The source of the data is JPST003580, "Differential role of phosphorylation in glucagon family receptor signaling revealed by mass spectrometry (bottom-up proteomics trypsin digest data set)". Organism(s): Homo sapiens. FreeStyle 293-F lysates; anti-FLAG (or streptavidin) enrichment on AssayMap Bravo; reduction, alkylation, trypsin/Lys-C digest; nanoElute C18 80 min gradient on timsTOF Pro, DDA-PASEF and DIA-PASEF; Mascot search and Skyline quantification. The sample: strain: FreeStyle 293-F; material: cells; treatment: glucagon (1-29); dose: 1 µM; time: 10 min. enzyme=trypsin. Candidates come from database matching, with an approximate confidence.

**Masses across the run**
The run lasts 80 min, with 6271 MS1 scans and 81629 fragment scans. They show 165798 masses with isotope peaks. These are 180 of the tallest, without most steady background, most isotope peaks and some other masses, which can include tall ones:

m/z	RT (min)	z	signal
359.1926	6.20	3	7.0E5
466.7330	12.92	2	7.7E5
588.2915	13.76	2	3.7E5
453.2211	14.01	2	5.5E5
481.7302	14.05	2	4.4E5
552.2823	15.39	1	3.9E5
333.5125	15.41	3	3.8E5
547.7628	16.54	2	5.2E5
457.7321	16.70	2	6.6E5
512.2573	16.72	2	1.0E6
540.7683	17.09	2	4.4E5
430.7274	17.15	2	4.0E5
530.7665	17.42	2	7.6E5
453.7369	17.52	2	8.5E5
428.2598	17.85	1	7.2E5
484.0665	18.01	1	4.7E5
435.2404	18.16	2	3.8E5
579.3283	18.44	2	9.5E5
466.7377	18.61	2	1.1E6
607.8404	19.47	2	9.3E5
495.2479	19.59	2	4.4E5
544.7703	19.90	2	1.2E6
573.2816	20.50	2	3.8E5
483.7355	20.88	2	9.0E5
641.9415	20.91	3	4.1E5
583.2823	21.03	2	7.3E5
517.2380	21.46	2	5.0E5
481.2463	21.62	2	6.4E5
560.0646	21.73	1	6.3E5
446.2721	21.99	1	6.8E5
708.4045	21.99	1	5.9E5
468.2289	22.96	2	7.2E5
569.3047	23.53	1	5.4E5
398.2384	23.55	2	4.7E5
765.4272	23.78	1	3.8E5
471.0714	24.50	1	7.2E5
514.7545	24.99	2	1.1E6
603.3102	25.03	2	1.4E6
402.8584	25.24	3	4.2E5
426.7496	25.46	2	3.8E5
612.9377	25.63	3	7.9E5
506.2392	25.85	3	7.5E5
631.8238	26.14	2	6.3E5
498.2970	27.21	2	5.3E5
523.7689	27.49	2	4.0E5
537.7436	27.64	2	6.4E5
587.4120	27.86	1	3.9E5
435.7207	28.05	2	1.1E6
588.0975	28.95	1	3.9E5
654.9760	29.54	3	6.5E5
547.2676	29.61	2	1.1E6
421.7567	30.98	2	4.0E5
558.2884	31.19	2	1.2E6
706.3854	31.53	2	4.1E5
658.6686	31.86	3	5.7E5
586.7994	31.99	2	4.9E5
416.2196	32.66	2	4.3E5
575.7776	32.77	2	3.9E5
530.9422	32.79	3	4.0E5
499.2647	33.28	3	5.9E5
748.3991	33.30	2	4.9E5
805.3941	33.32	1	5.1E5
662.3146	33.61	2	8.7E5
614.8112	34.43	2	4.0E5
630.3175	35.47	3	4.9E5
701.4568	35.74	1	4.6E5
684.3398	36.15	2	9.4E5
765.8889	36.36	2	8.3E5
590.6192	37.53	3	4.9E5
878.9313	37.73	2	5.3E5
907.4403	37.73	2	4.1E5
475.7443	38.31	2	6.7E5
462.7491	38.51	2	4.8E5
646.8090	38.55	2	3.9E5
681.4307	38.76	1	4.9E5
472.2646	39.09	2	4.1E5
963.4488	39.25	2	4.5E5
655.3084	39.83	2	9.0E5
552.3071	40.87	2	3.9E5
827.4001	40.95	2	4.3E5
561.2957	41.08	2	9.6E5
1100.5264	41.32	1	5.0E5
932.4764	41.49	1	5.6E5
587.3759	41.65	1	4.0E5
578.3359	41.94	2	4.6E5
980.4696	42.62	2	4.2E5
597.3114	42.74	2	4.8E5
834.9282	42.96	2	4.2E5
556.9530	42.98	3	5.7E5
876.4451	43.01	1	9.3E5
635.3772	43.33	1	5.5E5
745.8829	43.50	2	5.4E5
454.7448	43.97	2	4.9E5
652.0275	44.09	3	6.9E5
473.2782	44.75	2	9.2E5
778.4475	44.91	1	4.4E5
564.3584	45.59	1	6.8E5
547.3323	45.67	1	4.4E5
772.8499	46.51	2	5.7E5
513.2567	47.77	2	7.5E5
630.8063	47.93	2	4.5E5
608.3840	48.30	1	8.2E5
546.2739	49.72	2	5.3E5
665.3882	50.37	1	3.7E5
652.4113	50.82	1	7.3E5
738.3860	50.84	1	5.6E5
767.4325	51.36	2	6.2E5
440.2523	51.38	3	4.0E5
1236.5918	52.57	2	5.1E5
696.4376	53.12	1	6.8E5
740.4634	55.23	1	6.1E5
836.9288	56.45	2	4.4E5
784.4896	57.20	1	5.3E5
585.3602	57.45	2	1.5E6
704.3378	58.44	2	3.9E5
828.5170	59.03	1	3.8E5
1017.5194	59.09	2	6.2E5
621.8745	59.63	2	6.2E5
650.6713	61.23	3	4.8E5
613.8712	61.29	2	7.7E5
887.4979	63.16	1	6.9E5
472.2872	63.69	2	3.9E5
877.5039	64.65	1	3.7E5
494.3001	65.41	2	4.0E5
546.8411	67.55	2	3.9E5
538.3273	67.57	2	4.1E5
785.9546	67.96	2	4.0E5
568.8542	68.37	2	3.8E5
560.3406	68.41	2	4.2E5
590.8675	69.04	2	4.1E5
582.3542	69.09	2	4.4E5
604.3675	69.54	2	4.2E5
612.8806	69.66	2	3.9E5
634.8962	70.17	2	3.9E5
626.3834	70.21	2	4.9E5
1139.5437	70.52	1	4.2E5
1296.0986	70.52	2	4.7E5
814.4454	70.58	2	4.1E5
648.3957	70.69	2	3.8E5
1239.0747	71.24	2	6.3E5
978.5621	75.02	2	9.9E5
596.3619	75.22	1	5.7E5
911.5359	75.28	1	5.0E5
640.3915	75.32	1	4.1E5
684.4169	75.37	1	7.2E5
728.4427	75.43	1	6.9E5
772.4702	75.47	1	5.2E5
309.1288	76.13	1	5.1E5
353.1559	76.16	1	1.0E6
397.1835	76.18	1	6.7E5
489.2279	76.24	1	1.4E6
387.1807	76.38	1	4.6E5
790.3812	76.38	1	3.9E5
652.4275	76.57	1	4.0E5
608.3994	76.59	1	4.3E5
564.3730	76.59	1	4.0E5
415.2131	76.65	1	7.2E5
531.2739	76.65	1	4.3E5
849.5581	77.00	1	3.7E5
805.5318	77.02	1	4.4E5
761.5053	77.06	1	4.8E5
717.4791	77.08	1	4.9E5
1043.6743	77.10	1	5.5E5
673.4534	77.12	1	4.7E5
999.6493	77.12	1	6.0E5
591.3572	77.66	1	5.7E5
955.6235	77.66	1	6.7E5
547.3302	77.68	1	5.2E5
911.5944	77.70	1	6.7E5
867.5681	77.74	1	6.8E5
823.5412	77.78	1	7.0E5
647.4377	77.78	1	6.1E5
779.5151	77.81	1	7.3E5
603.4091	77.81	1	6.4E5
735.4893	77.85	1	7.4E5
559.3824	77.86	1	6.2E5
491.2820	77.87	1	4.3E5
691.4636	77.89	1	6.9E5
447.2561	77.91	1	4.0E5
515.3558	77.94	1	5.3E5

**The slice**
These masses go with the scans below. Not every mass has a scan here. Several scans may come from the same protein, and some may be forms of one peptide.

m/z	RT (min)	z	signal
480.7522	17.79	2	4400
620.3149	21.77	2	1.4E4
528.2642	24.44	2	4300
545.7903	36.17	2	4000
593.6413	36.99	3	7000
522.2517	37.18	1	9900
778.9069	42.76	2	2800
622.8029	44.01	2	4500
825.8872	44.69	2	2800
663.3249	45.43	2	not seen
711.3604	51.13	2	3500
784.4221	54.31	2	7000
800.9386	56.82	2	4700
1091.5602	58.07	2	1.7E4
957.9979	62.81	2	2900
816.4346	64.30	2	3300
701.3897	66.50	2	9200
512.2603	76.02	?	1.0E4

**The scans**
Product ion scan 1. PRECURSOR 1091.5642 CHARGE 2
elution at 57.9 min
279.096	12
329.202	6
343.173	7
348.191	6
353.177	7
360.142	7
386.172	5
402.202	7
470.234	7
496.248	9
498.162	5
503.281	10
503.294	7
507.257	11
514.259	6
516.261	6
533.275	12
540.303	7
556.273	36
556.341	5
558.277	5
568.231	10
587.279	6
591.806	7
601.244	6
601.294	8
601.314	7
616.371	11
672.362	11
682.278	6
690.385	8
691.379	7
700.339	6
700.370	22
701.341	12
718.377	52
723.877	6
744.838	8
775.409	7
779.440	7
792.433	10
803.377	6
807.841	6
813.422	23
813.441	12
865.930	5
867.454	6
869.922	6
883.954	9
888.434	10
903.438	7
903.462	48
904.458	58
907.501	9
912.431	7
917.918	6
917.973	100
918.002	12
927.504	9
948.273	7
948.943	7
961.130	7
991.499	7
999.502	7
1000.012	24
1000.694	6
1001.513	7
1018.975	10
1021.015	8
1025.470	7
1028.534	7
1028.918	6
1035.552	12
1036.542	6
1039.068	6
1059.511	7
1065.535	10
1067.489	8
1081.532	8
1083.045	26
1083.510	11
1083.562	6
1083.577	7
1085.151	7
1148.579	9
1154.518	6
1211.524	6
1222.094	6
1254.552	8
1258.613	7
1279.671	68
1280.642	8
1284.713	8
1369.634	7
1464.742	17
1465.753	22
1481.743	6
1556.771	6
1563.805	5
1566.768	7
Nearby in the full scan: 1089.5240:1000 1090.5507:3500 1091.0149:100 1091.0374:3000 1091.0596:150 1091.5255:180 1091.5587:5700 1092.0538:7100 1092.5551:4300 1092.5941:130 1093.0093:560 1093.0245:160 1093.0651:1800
Rank 1: ALYPSSVGQPFQGAYLEINK (99%)
Explained peaks: 917.97 -> y17++; 1279.67 -> y11; 718.38 -> b7; 903.46 -> b9; 556.27 -> int(PSSVGQ); 1083.05 -> precursor-NH3++; 1465.75 -> y13 isotope; 700.37 -> b7-H2O; 1464.74 -> y13; 1035.55 -> y9; 616.37 -> y5; 503.28 -> y4; 907.50 -> y8; 601.29 -> b6-H2O; 690.39 -> a7; 779.44 -> y6; 999.50 -> y18++; 775.41 -> b8; 1566.77 -> b15; 591.81 -> y10++; 1258.61 -> b12-NH3; 514.26 -> b5-H2O; 348.19 -> b3; 723.88 -> y13-H2O++; 1563.81 -> y14

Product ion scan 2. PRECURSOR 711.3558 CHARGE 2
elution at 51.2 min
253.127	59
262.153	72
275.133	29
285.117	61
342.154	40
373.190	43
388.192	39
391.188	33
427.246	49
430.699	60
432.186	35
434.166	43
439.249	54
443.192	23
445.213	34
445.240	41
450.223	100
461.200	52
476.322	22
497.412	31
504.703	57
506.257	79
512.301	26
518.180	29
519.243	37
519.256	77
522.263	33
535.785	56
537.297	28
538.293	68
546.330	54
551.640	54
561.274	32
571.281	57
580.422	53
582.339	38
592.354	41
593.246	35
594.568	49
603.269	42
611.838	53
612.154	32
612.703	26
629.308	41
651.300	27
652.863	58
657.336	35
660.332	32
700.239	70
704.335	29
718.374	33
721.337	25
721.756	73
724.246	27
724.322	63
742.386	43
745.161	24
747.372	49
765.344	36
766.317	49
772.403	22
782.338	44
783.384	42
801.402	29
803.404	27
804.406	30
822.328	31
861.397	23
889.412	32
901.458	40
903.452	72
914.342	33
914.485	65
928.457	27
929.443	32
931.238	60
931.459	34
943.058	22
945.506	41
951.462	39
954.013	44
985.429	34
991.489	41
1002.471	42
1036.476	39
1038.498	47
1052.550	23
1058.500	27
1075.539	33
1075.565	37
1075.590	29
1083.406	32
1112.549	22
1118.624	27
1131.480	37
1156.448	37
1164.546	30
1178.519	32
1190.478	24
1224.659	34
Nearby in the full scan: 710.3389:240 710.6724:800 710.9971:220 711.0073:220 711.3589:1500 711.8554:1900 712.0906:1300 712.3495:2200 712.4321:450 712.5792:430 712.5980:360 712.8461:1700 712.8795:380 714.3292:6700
Compared with scan 1, the neutral mass is about 760.42 Da lighter. The peaks in common include scan 1's b7 and b9. Moved by the same mass: that scan's y9 to 275.13 (y3 here), y11 to 519.26 (y5 here), y13 to 704.34 (y7 here), y14 to 803.40 (y8 here).
Rank 1: ALYPSSVGQPFQGA (60%)
Explained peaks: 519.26 -> y5; 903.45 -> b9; 445.24 -> b4; 718.37 -> b7; 275.13 -> y3; 704.34 -> y7; 803.40 -> y8

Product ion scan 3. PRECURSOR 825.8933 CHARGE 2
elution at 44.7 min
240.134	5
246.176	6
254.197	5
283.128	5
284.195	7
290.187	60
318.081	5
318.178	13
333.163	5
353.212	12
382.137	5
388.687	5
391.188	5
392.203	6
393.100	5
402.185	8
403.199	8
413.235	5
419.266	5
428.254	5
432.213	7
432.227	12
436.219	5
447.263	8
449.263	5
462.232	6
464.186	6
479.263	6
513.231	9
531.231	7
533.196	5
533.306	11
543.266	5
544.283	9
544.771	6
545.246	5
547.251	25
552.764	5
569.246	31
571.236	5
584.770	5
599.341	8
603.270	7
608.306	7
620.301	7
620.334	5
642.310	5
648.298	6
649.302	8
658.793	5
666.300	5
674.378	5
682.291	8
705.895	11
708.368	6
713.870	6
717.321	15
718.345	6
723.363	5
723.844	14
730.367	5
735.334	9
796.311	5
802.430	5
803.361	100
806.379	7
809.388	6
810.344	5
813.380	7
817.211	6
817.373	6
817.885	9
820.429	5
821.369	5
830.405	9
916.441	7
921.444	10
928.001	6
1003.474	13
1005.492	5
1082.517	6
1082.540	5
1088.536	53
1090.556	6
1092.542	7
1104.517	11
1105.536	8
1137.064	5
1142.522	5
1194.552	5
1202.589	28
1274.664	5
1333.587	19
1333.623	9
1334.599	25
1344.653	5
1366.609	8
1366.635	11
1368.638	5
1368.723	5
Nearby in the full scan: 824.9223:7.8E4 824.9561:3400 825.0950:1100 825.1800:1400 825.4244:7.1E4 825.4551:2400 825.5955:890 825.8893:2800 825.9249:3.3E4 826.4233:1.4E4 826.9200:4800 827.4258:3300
Rank 1: (cam)-FLNDTSLPHSC(cam)FR (85%)
Explained peaks: 803.36 -> y6; 290.19 -> a2; 569.25 -> y4; 547.25 -> b4; 1334.60 -> y11 isotope; 1333.59 -> y11; 717.32 -> b6-H2O; 723.84 -> y12++; 318.18 -> b2; 1003.47 -> y8; 432.23 -> b3; 1104.52 -> y9; 735.33 -> b6; 830.41 -> b7-H2O; 402.19 -> y6++; 620.30 -> a5; 916.44 -> y7; 817.37 -> precursor-NH3++; 648.30 -> b5; 1082.52 -> b9; 552.76 -> y9++; 658.79 -> y11-NH3++

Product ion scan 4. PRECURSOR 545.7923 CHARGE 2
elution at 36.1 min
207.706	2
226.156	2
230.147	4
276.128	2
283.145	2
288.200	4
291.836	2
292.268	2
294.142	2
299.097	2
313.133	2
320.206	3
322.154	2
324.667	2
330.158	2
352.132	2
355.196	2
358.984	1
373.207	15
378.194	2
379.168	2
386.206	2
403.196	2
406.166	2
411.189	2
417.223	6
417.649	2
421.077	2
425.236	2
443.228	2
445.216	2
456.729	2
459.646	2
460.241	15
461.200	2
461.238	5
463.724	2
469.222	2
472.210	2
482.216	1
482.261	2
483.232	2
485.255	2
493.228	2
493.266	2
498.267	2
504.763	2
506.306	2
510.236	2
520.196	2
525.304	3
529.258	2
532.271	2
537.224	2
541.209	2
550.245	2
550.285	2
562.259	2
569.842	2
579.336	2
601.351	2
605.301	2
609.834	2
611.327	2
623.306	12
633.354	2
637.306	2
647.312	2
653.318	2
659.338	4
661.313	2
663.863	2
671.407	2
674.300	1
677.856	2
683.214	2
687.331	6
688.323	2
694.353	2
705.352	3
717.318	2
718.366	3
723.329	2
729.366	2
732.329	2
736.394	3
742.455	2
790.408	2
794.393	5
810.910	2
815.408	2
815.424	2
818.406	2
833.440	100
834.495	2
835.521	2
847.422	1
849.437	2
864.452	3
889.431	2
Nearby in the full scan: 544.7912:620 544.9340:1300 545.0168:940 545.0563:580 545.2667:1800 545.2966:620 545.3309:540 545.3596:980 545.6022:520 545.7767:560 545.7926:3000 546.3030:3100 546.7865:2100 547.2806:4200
Rank 1: (cam)-SLPIYSPEK (70%)
Explained peaks: 833.44 -> y7; 373.21 -> y3; 460.24 -> y4; 623.31 -> y5; 417.22 -> y7++; 687.33 -> int(PIYSPE); 461.24 -> int(PIYS); 230.15 -> a2; 718.37 -> b6; 736.39 -> y6; 355.20 -> b3; 605.30 -> y5-H2O; 815.42 -> b7

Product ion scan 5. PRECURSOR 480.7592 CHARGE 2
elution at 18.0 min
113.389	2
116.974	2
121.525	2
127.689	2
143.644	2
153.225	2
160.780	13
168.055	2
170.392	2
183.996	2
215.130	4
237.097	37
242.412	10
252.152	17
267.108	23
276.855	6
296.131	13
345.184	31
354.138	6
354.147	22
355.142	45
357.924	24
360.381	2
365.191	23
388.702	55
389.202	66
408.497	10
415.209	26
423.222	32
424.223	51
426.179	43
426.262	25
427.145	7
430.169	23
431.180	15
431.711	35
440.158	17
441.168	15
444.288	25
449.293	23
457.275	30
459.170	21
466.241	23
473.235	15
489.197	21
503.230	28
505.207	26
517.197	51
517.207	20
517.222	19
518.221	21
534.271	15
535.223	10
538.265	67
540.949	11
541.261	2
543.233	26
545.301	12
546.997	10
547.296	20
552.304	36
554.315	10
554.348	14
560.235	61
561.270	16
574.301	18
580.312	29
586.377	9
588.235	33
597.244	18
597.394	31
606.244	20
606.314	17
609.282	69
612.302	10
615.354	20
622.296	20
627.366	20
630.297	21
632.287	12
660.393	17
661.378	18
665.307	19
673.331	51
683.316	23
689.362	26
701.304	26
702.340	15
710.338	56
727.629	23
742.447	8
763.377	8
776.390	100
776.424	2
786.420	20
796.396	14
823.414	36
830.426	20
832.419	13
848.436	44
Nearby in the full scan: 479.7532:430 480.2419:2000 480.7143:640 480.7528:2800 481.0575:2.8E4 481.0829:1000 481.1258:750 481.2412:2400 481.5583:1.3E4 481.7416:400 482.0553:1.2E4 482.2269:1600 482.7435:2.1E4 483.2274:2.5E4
Rank 1: unidentified

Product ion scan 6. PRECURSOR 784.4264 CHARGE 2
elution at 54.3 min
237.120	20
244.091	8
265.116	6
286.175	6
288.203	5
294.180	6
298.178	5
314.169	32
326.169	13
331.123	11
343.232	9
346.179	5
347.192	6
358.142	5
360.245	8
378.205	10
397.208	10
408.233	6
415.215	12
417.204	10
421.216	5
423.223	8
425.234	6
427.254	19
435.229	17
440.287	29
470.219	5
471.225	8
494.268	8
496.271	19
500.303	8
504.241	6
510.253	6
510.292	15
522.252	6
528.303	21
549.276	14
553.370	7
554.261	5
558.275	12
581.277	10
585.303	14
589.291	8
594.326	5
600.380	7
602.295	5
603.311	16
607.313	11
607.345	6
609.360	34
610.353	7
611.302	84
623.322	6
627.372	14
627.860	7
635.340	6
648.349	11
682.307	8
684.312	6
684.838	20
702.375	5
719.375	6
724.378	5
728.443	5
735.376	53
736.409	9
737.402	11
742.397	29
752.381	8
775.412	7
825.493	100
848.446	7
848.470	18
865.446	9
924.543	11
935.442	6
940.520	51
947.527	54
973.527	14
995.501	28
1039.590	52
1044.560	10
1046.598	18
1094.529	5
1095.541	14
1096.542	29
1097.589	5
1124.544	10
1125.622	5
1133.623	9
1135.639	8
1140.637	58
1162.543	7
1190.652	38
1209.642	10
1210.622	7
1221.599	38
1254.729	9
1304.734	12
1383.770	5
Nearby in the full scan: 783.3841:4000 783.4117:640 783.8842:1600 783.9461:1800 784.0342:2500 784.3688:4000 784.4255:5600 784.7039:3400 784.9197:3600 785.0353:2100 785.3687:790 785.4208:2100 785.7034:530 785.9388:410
Rank 1: TYIGSVVISVNPYR (99%)
Explained peaks: 947.53 -> y8; 735.38 -> y6; 1190.65 -> y11; 237.12 -> a2; 848.47 -> y7; 1046.60 -> y9; 435.23 -> b4; 603.31 -> b6-H2O; 549.28 -> y4; 648.35 -> y5; 378.21 -> b3; 1133.62 -> b11; 775.41 -> precursor-H2O++; 265.12 -> b2; 286.18 -> int(SVV); 504.24 -> b5-H2O; 522.25 -> b5; 702.38 -> b7-H2O

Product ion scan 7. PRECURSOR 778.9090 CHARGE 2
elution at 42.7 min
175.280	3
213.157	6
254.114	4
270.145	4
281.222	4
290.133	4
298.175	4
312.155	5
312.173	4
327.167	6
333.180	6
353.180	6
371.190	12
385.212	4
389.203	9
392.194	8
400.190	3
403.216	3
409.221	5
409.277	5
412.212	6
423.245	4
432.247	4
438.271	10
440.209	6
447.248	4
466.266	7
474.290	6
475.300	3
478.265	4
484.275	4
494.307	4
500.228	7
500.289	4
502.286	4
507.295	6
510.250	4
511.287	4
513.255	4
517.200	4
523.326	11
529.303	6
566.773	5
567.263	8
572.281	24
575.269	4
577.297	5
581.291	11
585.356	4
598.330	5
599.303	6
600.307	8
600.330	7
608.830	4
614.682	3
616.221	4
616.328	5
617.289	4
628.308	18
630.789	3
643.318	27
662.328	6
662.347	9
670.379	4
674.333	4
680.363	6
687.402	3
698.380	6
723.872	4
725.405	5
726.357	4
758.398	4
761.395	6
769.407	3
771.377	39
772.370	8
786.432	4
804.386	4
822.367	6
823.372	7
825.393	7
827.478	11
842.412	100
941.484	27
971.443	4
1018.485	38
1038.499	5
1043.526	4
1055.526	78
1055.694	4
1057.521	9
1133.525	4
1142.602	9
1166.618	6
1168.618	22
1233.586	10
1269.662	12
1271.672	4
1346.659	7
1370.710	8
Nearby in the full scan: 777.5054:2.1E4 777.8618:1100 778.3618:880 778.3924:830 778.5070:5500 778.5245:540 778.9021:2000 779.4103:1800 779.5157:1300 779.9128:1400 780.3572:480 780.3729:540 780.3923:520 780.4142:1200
Rank 1: VSTTLNVAQAYYAR (99%)
Explained peaks: 842.41 -> y7; 1055.53 -> y9; 771.38 -> y6; 643.32 -> y5; 941.48 -> y8; 572.28 -> y4; 1168.62 -> y10; 1269.66 -> y11; 371.19 -> b4-H2O; 389.20 -> b4; 1370.71 -> y12; 392.19 -> y3-NH3; 825.39 -> y7-NH3; 698.38 -> b7-NH3; 474.29 -> a5; 599.30 -> b6-NH3; 1038.50 -> y9-NH3; 616.33 -> b6; 409.22 -> y3; 270.15 -> b3-H2O; 484.28 -> b5-H2O; 502.29 -> b5; 290.13 -> int(STT); 786.43 -> b8; 769.41 -> b8-NH3; 403.22 -> int(STTL)

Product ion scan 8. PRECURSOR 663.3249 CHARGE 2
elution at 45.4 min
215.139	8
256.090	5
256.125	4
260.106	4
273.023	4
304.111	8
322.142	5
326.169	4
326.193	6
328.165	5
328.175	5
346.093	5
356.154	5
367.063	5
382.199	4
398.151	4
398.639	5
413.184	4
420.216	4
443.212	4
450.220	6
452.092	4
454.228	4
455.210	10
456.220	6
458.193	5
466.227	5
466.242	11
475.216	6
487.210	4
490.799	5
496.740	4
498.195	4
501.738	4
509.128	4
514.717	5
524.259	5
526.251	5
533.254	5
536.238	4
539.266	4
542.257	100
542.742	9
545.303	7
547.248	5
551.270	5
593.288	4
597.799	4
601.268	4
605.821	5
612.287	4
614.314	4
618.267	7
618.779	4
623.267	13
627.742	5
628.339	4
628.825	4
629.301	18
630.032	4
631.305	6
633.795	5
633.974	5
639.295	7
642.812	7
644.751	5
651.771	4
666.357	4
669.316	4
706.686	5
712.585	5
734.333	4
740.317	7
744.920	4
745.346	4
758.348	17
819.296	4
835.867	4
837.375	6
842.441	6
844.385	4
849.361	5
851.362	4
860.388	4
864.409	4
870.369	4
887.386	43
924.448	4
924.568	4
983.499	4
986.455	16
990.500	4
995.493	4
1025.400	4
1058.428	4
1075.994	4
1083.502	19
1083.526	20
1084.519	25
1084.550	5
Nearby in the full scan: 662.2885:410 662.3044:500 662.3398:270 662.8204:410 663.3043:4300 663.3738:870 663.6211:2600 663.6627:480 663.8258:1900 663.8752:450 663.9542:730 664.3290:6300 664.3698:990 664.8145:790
Rank 1: EIPVEEYSFGR (99%)
Explained peaks: 542.26 -> y9++; 887.39 -> y7; 1083.50 -> y9; 629.30 -> y5; 758.35 -> y6; 986.46 -> y8; 466.24 -> y4; 455.21 -> int(PVEE); 215.14 -> a2; 533.25 -> y9-H2O++; 860.39 -> b7; 870.37 -> y7-NH3; 326.17 -> int(PVE)

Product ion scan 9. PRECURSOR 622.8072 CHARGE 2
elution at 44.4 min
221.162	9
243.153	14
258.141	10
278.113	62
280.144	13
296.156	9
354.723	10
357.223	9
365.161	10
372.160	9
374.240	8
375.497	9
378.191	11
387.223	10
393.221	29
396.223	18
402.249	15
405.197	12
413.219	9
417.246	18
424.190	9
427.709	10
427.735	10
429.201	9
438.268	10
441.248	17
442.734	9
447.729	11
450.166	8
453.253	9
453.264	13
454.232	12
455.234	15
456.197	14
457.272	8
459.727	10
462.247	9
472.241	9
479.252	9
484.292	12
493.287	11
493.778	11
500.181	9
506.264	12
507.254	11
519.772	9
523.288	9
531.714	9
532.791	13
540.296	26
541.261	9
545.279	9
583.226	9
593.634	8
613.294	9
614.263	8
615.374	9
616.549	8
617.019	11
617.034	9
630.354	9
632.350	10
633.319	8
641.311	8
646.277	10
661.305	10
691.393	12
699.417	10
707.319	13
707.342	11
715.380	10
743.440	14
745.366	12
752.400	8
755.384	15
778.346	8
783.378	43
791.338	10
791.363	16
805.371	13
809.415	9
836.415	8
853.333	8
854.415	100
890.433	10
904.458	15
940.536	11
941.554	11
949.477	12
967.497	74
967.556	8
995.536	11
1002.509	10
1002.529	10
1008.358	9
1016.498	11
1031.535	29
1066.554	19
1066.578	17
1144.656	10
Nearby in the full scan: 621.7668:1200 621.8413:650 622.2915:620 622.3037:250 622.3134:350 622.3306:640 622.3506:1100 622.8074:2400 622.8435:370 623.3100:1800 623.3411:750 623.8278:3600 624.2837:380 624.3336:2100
Rank 1: AAHIFNEALVC(cam) (99%)
Explained peaks: 854.42 -> b8; 967.50 -> b9; 278.11 -> y2; 783.38 -> b7; 393.22 -> b4; 540.30 -> b5; 1066.58 -> b10; 755.38 -> a7; 280.14 -> b3; 949.48 -> b9-H2O; 427.71 -> b8++; 462.25 -> y4; 836.42 -> b8-H2O

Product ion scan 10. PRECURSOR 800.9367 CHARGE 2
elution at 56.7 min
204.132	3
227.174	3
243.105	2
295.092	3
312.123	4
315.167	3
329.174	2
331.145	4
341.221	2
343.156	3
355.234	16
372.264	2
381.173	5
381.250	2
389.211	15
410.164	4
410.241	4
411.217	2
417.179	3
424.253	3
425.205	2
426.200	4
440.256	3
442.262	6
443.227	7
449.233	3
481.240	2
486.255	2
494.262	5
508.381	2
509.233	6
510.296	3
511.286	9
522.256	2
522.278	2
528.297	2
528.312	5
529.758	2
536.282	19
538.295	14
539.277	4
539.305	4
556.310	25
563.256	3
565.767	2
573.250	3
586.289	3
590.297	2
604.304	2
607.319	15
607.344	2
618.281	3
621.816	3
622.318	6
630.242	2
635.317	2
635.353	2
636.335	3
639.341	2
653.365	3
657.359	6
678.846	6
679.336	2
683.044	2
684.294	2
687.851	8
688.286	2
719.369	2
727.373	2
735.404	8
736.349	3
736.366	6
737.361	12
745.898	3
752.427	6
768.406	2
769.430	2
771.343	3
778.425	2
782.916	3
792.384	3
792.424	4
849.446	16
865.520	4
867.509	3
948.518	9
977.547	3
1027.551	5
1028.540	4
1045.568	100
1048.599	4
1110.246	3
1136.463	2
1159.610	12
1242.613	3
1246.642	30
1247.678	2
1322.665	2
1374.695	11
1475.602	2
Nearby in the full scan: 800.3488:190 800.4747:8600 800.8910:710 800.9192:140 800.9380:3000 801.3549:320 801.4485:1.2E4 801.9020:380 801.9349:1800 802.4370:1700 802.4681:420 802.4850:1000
Rank 1: LLQSNPVLEAFGNAK (99%)
Explained peaks: 1045.57 -> y10; 1246.64 -> y12; 556.31 -> b5; 536.28 -> y5; 355.23 -> b3; 849.45 -> y8; 607.32 -> y6; 389.21 -> y4; 538.30 -> b5-H2O; 1159.61 -> y11; 1374.70 -> y13; 948.52 -> y9; 687.85 -> y13++; 735.40 -> b7-NH3; 443.23 -> int(LQSN); 657.36 -> int(PVLEAF); 752.43 -> b7; 736.37 -> y7; 678.85 -> y13-H2O++; 442.26 -> b4; 1027.55 -> y10-H2O; 528.31 -> a5; 792.42 -> precursor-NH3++; 539.28 -> b5-NH3; 865.52 -> b8; 1028.54 -> y10-NH3; 424.25 -> b4-H2O; 977.55 -> b9-NH3; 315.17 -> y3-NH3; 653.37 -> b6; 636.34 -> b6-NH3; 227.17 -> b2; 635.35 -> b6-H2O; 679.34 -> y13-NH3++; 590.30 -> y6-NH3

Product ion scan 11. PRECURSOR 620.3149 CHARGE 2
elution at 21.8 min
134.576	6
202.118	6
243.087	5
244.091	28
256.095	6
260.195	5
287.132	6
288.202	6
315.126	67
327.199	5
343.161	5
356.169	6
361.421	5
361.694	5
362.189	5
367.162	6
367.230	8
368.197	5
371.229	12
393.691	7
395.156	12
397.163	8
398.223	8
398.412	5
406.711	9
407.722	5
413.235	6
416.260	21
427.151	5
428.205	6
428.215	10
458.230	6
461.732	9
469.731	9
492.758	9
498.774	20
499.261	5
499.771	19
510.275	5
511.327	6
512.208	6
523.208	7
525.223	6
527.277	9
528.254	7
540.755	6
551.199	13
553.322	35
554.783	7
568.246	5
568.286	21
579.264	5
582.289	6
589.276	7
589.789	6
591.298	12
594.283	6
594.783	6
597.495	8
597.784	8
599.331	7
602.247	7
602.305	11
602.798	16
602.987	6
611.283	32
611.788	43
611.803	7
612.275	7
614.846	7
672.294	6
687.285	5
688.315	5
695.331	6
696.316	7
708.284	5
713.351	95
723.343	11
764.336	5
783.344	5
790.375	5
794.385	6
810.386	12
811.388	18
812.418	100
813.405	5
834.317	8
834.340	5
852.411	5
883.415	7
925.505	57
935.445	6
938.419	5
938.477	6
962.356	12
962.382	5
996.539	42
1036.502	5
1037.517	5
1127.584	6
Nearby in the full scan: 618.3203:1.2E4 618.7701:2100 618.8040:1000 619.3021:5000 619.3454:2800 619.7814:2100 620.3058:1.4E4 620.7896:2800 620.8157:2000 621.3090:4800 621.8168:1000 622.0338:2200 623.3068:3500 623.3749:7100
Rank 1: NEALVC(cam)HQIR (99%)
Explained peaks: 812.42 -> y6; 713.35 -> y5; 315.13 -> b3; 925.51 -> y7; 996.54 -> y8; 553.32 -> y4; 244.09 -> b2; 416.26 -> y3; 498.77 -> y8++; 428.22 -> b4; 406.71 -> y6++; 527.28 -> b5; 397.16 -> int(VC(cam)H); 611.80 -> precursor-NH3++; 696.32 -> y5-NH3; 554.78 -> y9-NH3++; 288.20 -> y2; 287.13 -> a3; 525.22 -> int(VC(cam)HQ)

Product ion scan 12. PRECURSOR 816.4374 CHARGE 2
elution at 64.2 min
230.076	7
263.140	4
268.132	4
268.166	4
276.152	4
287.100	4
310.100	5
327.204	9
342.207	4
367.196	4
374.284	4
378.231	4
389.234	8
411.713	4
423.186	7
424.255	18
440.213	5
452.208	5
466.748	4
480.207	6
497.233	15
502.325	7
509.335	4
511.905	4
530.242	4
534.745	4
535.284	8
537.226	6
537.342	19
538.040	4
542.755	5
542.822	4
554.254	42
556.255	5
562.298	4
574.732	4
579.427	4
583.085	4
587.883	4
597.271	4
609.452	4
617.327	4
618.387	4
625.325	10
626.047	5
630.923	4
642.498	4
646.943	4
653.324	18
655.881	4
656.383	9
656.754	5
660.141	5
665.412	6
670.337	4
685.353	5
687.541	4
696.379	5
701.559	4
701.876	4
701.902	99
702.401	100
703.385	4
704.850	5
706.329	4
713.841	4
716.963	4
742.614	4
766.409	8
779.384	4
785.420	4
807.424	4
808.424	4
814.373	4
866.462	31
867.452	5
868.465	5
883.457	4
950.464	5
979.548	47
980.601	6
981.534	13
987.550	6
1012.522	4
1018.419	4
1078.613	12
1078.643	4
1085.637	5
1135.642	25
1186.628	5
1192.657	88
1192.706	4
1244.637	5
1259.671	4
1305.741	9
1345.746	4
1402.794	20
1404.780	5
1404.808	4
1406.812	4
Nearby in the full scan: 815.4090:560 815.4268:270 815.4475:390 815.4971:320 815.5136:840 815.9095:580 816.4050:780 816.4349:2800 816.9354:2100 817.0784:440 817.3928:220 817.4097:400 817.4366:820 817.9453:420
Rank 1: (cam)-GDPLGGVISNYLLEK (70%)
Explained peaks: 702.40 -> y13++ isotope; 701.90 -> y13++; 1192.66 -> y11; 979.55 -> y8; 554.25 -> b6; 866.46 -> y7; 1135.64 -> y10; 1402.79 -> y13; 537.34 -> int(PLGGVI); 424.26 -> int(PLGGV); 653.32 -> b7; 497.23 -> b5; 1078.61 -> y9; 1305.74 -> y12; 327.20 -> int(LGGV); 766.41 -> b8; 389.23 -> y3; 230.08 -> b2; 502.33 -> y4; 440.21 -> b4; 950.46 -> b10-NH3; 276.15 -> y2; 807.42 -> precursor-H2O++; 268.17 -> int(PLG)

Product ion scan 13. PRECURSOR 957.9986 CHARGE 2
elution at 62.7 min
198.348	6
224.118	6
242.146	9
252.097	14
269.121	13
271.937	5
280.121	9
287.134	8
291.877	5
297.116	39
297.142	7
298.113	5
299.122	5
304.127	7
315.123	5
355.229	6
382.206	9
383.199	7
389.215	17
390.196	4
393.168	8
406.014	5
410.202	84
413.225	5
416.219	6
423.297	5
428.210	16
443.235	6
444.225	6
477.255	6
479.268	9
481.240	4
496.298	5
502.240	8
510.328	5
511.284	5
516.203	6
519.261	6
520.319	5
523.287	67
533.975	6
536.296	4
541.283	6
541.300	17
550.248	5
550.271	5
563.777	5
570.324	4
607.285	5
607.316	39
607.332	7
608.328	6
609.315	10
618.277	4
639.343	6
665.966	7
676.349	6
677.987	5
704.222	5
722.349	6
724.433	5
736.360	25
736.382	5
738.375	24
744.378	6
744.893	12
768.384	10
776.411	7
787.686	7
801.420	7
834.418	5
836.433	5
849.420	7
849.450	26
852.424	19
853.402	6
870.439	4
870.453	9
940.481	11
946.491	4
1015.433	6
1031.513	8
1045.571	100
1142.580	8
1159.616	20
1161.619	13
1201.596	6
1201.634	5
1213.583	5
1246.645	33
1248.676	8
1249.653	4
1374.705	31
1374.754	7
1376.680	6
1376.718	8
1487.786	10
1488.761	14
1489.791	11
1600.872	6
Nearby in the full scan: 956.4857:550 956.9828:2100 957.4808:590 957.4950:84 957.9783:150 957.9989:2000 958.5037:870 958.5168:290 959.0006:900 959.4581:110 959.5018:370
Rank 1: (cam)-EQLLQSNPVLEAFGNAK (40%) or E(cam)QLLQSNPVLEAFGNAK (25%)
These differ only in where the modification sits.
Explained peaks (top candidate): 1045.57 -> y10; 410.20 -> b3-H2O; 523.29 -> y10++; 297.12 -> b2-H2O; 607.32 -> y6; 1246.65 -> y12; 1374.71 -> y13; 849.45 -> y8; 736.36 -> y7; 738.38 -> b6-H2O; 1159.62 -> y11; 852.42 -> b7-H2O; 541.30 -> b4; 389.22 -> y4; 428.21 -> b3; 1161.62 -> b10-H2O; 1487.79 -> y14; 287.13 -> a2; 1142.58 -> y11-NH3; 519.26 -> y5-NH3; 1600.87 -> y15; 853.40 -> b7-NH3; 416.22 -> y8-H2O++; 870.44 -> b7

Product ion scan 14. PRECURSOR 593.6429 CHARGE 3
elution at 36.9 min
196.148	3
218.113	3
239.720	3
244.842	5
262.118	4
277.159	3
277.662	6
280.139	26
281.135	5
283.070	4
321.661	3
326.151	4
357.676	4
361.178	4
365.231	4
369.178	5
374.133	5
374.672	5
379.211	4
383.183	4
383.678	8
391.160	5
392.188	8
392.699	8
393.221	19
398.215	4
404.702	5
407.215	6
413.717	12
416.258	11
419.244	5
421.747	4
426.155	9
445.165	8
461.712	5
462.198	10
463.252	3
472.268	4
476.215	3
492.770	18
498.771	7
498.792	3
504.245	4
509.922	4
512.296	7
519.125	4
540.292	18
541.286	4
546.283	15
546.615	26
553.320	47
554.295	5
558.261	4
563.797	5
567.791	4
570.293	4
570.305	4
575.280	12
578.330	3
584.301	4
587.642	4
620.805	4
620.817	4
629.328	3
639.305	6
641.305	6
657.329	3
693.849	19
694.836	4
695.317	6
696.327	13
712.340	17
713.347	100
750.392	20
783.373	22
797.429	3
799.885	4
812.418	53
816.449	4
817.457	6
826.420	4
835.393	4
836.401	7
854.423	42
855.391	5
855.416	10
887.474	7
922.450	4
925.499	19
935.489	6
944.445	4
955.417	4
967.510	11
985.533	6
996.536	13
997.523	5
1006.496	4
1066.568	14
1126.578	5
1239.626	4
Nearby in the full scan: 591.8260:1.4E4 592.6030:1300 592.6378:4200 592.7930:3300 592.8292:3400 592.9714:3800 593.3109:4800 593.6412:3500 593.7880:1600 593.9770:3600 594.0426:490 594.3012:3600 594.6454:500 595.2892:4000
Compared with scan 9, this peptide measures about 534.31 Da heavier. Shared peaks include scan 9's b3, b4, b5, b7, b8, b9 and b10. Shifted by that mass: scan 9's y2 to 812.42 (y6 here), y4 to 996.54 (y8 here).
Rank 1: AAHIFNEALVC(cam)HQIR (99%)
Explained peaks: 713.35 -> y5; 812.42 -> y6; 553.32 -> y4; 854.42 -> b8; 280.14 -> b3; 546.62 -> y13+++ isotope; 783.37 -> b7; 750.39 -> y12++; 693.85 -> y11++; 925.50 -> y7; 393.22 -> b4; 540.29 -> b5; 546.28 -> y13+++; 1066.57 -> b10; 696.33 -> y5-NH3; 996.54 -> y8; 416.26 -> y3; 967.51 -> b9; 462.20 -> int(FNEA); 426.16 -> int(C(cam)HQ); 383.68 -> b7-NH3++; 392.19 -> b7++; 836.40 -> b8-H2O; 512.30 -> a5; 498.77 -> y8++; 554.30 -> y9-H2O++; 391.16 -> int(FNE); 365.23 -> a4; 383.18 -> b7-H2O++; 504.25 -> int(IFNE); 262.12 -> int(FN); 398.22 -> int(HIF); 1239.63 -> y10; 826.42 -> a8; 587.64 -> precursor-H2O+++; 463.25 -> y7++; 277.16 -> y4++

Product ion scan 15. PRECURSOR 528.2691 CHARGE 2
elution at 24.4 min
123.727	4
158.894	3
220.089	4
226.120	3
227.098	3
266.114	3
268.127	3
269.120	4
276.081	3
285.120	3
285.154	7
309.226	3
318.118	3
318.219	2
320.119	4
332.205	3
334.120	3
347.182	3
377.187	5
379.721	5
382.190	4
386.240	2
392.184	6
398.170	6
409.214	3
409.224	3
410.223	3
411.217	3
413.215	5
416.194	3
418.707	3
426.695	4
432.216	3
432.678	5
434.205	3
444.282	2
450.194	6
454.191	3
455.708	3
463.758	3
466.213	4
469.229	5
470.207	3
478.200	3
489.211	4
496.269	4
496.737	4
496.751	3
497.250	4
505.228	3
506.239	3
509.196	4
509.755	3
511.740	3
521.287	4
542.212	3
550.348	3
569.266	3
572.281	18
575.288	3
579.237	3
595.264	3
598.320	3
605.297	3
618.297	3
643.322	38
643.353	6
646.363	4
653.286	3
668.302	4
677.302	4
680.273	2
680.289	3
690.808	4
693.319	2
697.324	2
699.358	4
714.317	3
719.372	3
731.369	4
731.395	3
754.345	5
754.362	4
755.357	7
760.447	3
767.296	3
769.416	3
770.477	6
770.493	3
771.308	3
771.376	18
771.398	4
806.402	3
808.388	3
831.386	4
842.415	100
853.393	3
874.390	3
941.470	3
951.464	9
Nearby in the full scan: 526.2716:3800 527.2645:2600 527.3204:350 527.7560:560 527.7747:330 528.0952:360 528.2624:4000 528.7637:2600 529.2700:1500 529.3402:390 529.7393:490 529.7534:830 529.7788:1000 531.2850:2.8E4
Relative to scan 7, this peptide measures about 501.28 Da lighter. Recurring here: scan 7's y3, y4, y5, y6, y7 and y8. Moved by the same mass: that scan's b8 to 285.15 (b3 here).
Rank 1: NVAQAYYAR (99%)
Explained peaks: 842.42 -> y7; 643.32 -> y5; 771.38 -> y6; 572.28 -> y4; 285.15 -> b3; 398.17 -> int(AYY); 754.35 -> y6-NH3; 413.22 -> b4; 268.13 -> b3-NH3; 941.47 -> y8; 434.21 -> int(AQAY); 409.22 -> y3

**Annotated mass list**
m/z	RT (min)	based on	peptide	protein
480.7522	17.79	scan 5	unknown	-
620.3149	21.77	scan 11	NEALVC(cam)HQIR	MYO1B
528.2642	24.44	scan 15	NVAQAYYAR	MYO1B
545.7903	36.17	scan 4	(cam)-SLPIYSPEK (uncertain)	MYO1B, if the peptide is right
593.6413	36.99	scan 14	AAHIFNEALVC(cam)HQIR	MYO1B
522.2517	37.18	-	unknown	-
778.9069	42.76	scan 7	VSTTLNVAQAYYAR	MYO1B
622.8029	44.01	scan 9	AAHIFNEALVC(cam)	MYO1B
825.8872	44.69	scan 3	(cam)-FLNDTSLPHSC(cam)FR	MYO1B
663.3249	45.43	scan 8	EIPVEEYSFGR	MYO1B
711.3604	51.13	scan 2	ALYPSSVGQPFQGA (uncertain)	MYO1B, if the peptide is right
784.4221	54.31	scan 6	TYIGSVVISVNPYR	MYO1B
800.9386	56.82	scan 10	LLQSNPVLEAFGNAK	MYO1B (or a close relative)
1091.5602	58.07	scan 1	ALYPSSVGQPFQGAYLEINK	MYO1B
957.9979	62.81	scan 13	(cam)-EQLLQSNPVLEAFGNAK (only a guess)	MYO1B (or a close relative), if the peptide is right
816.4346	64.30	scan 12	(cam)-GDPLGGVISNYLLEK (uncertain)	MYO1B, if the peptide is right
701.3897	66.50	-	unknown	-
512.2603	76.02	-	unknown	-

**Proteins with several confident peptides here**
- Scans 1, 3, 6, 7, 8, 9, 10, 11, 14 and 15: 10 peptides of Unconventional myosin-Ib (MYO1B, O43795). These scans cover residues 46-59, 142-156, 336-349, 499-511, 603-617, 672-682 and 953-972 of its 1136 residues. 1 of the peptides could also come from a close relative. Scans 2, 4, 12 and 13 may belong here too.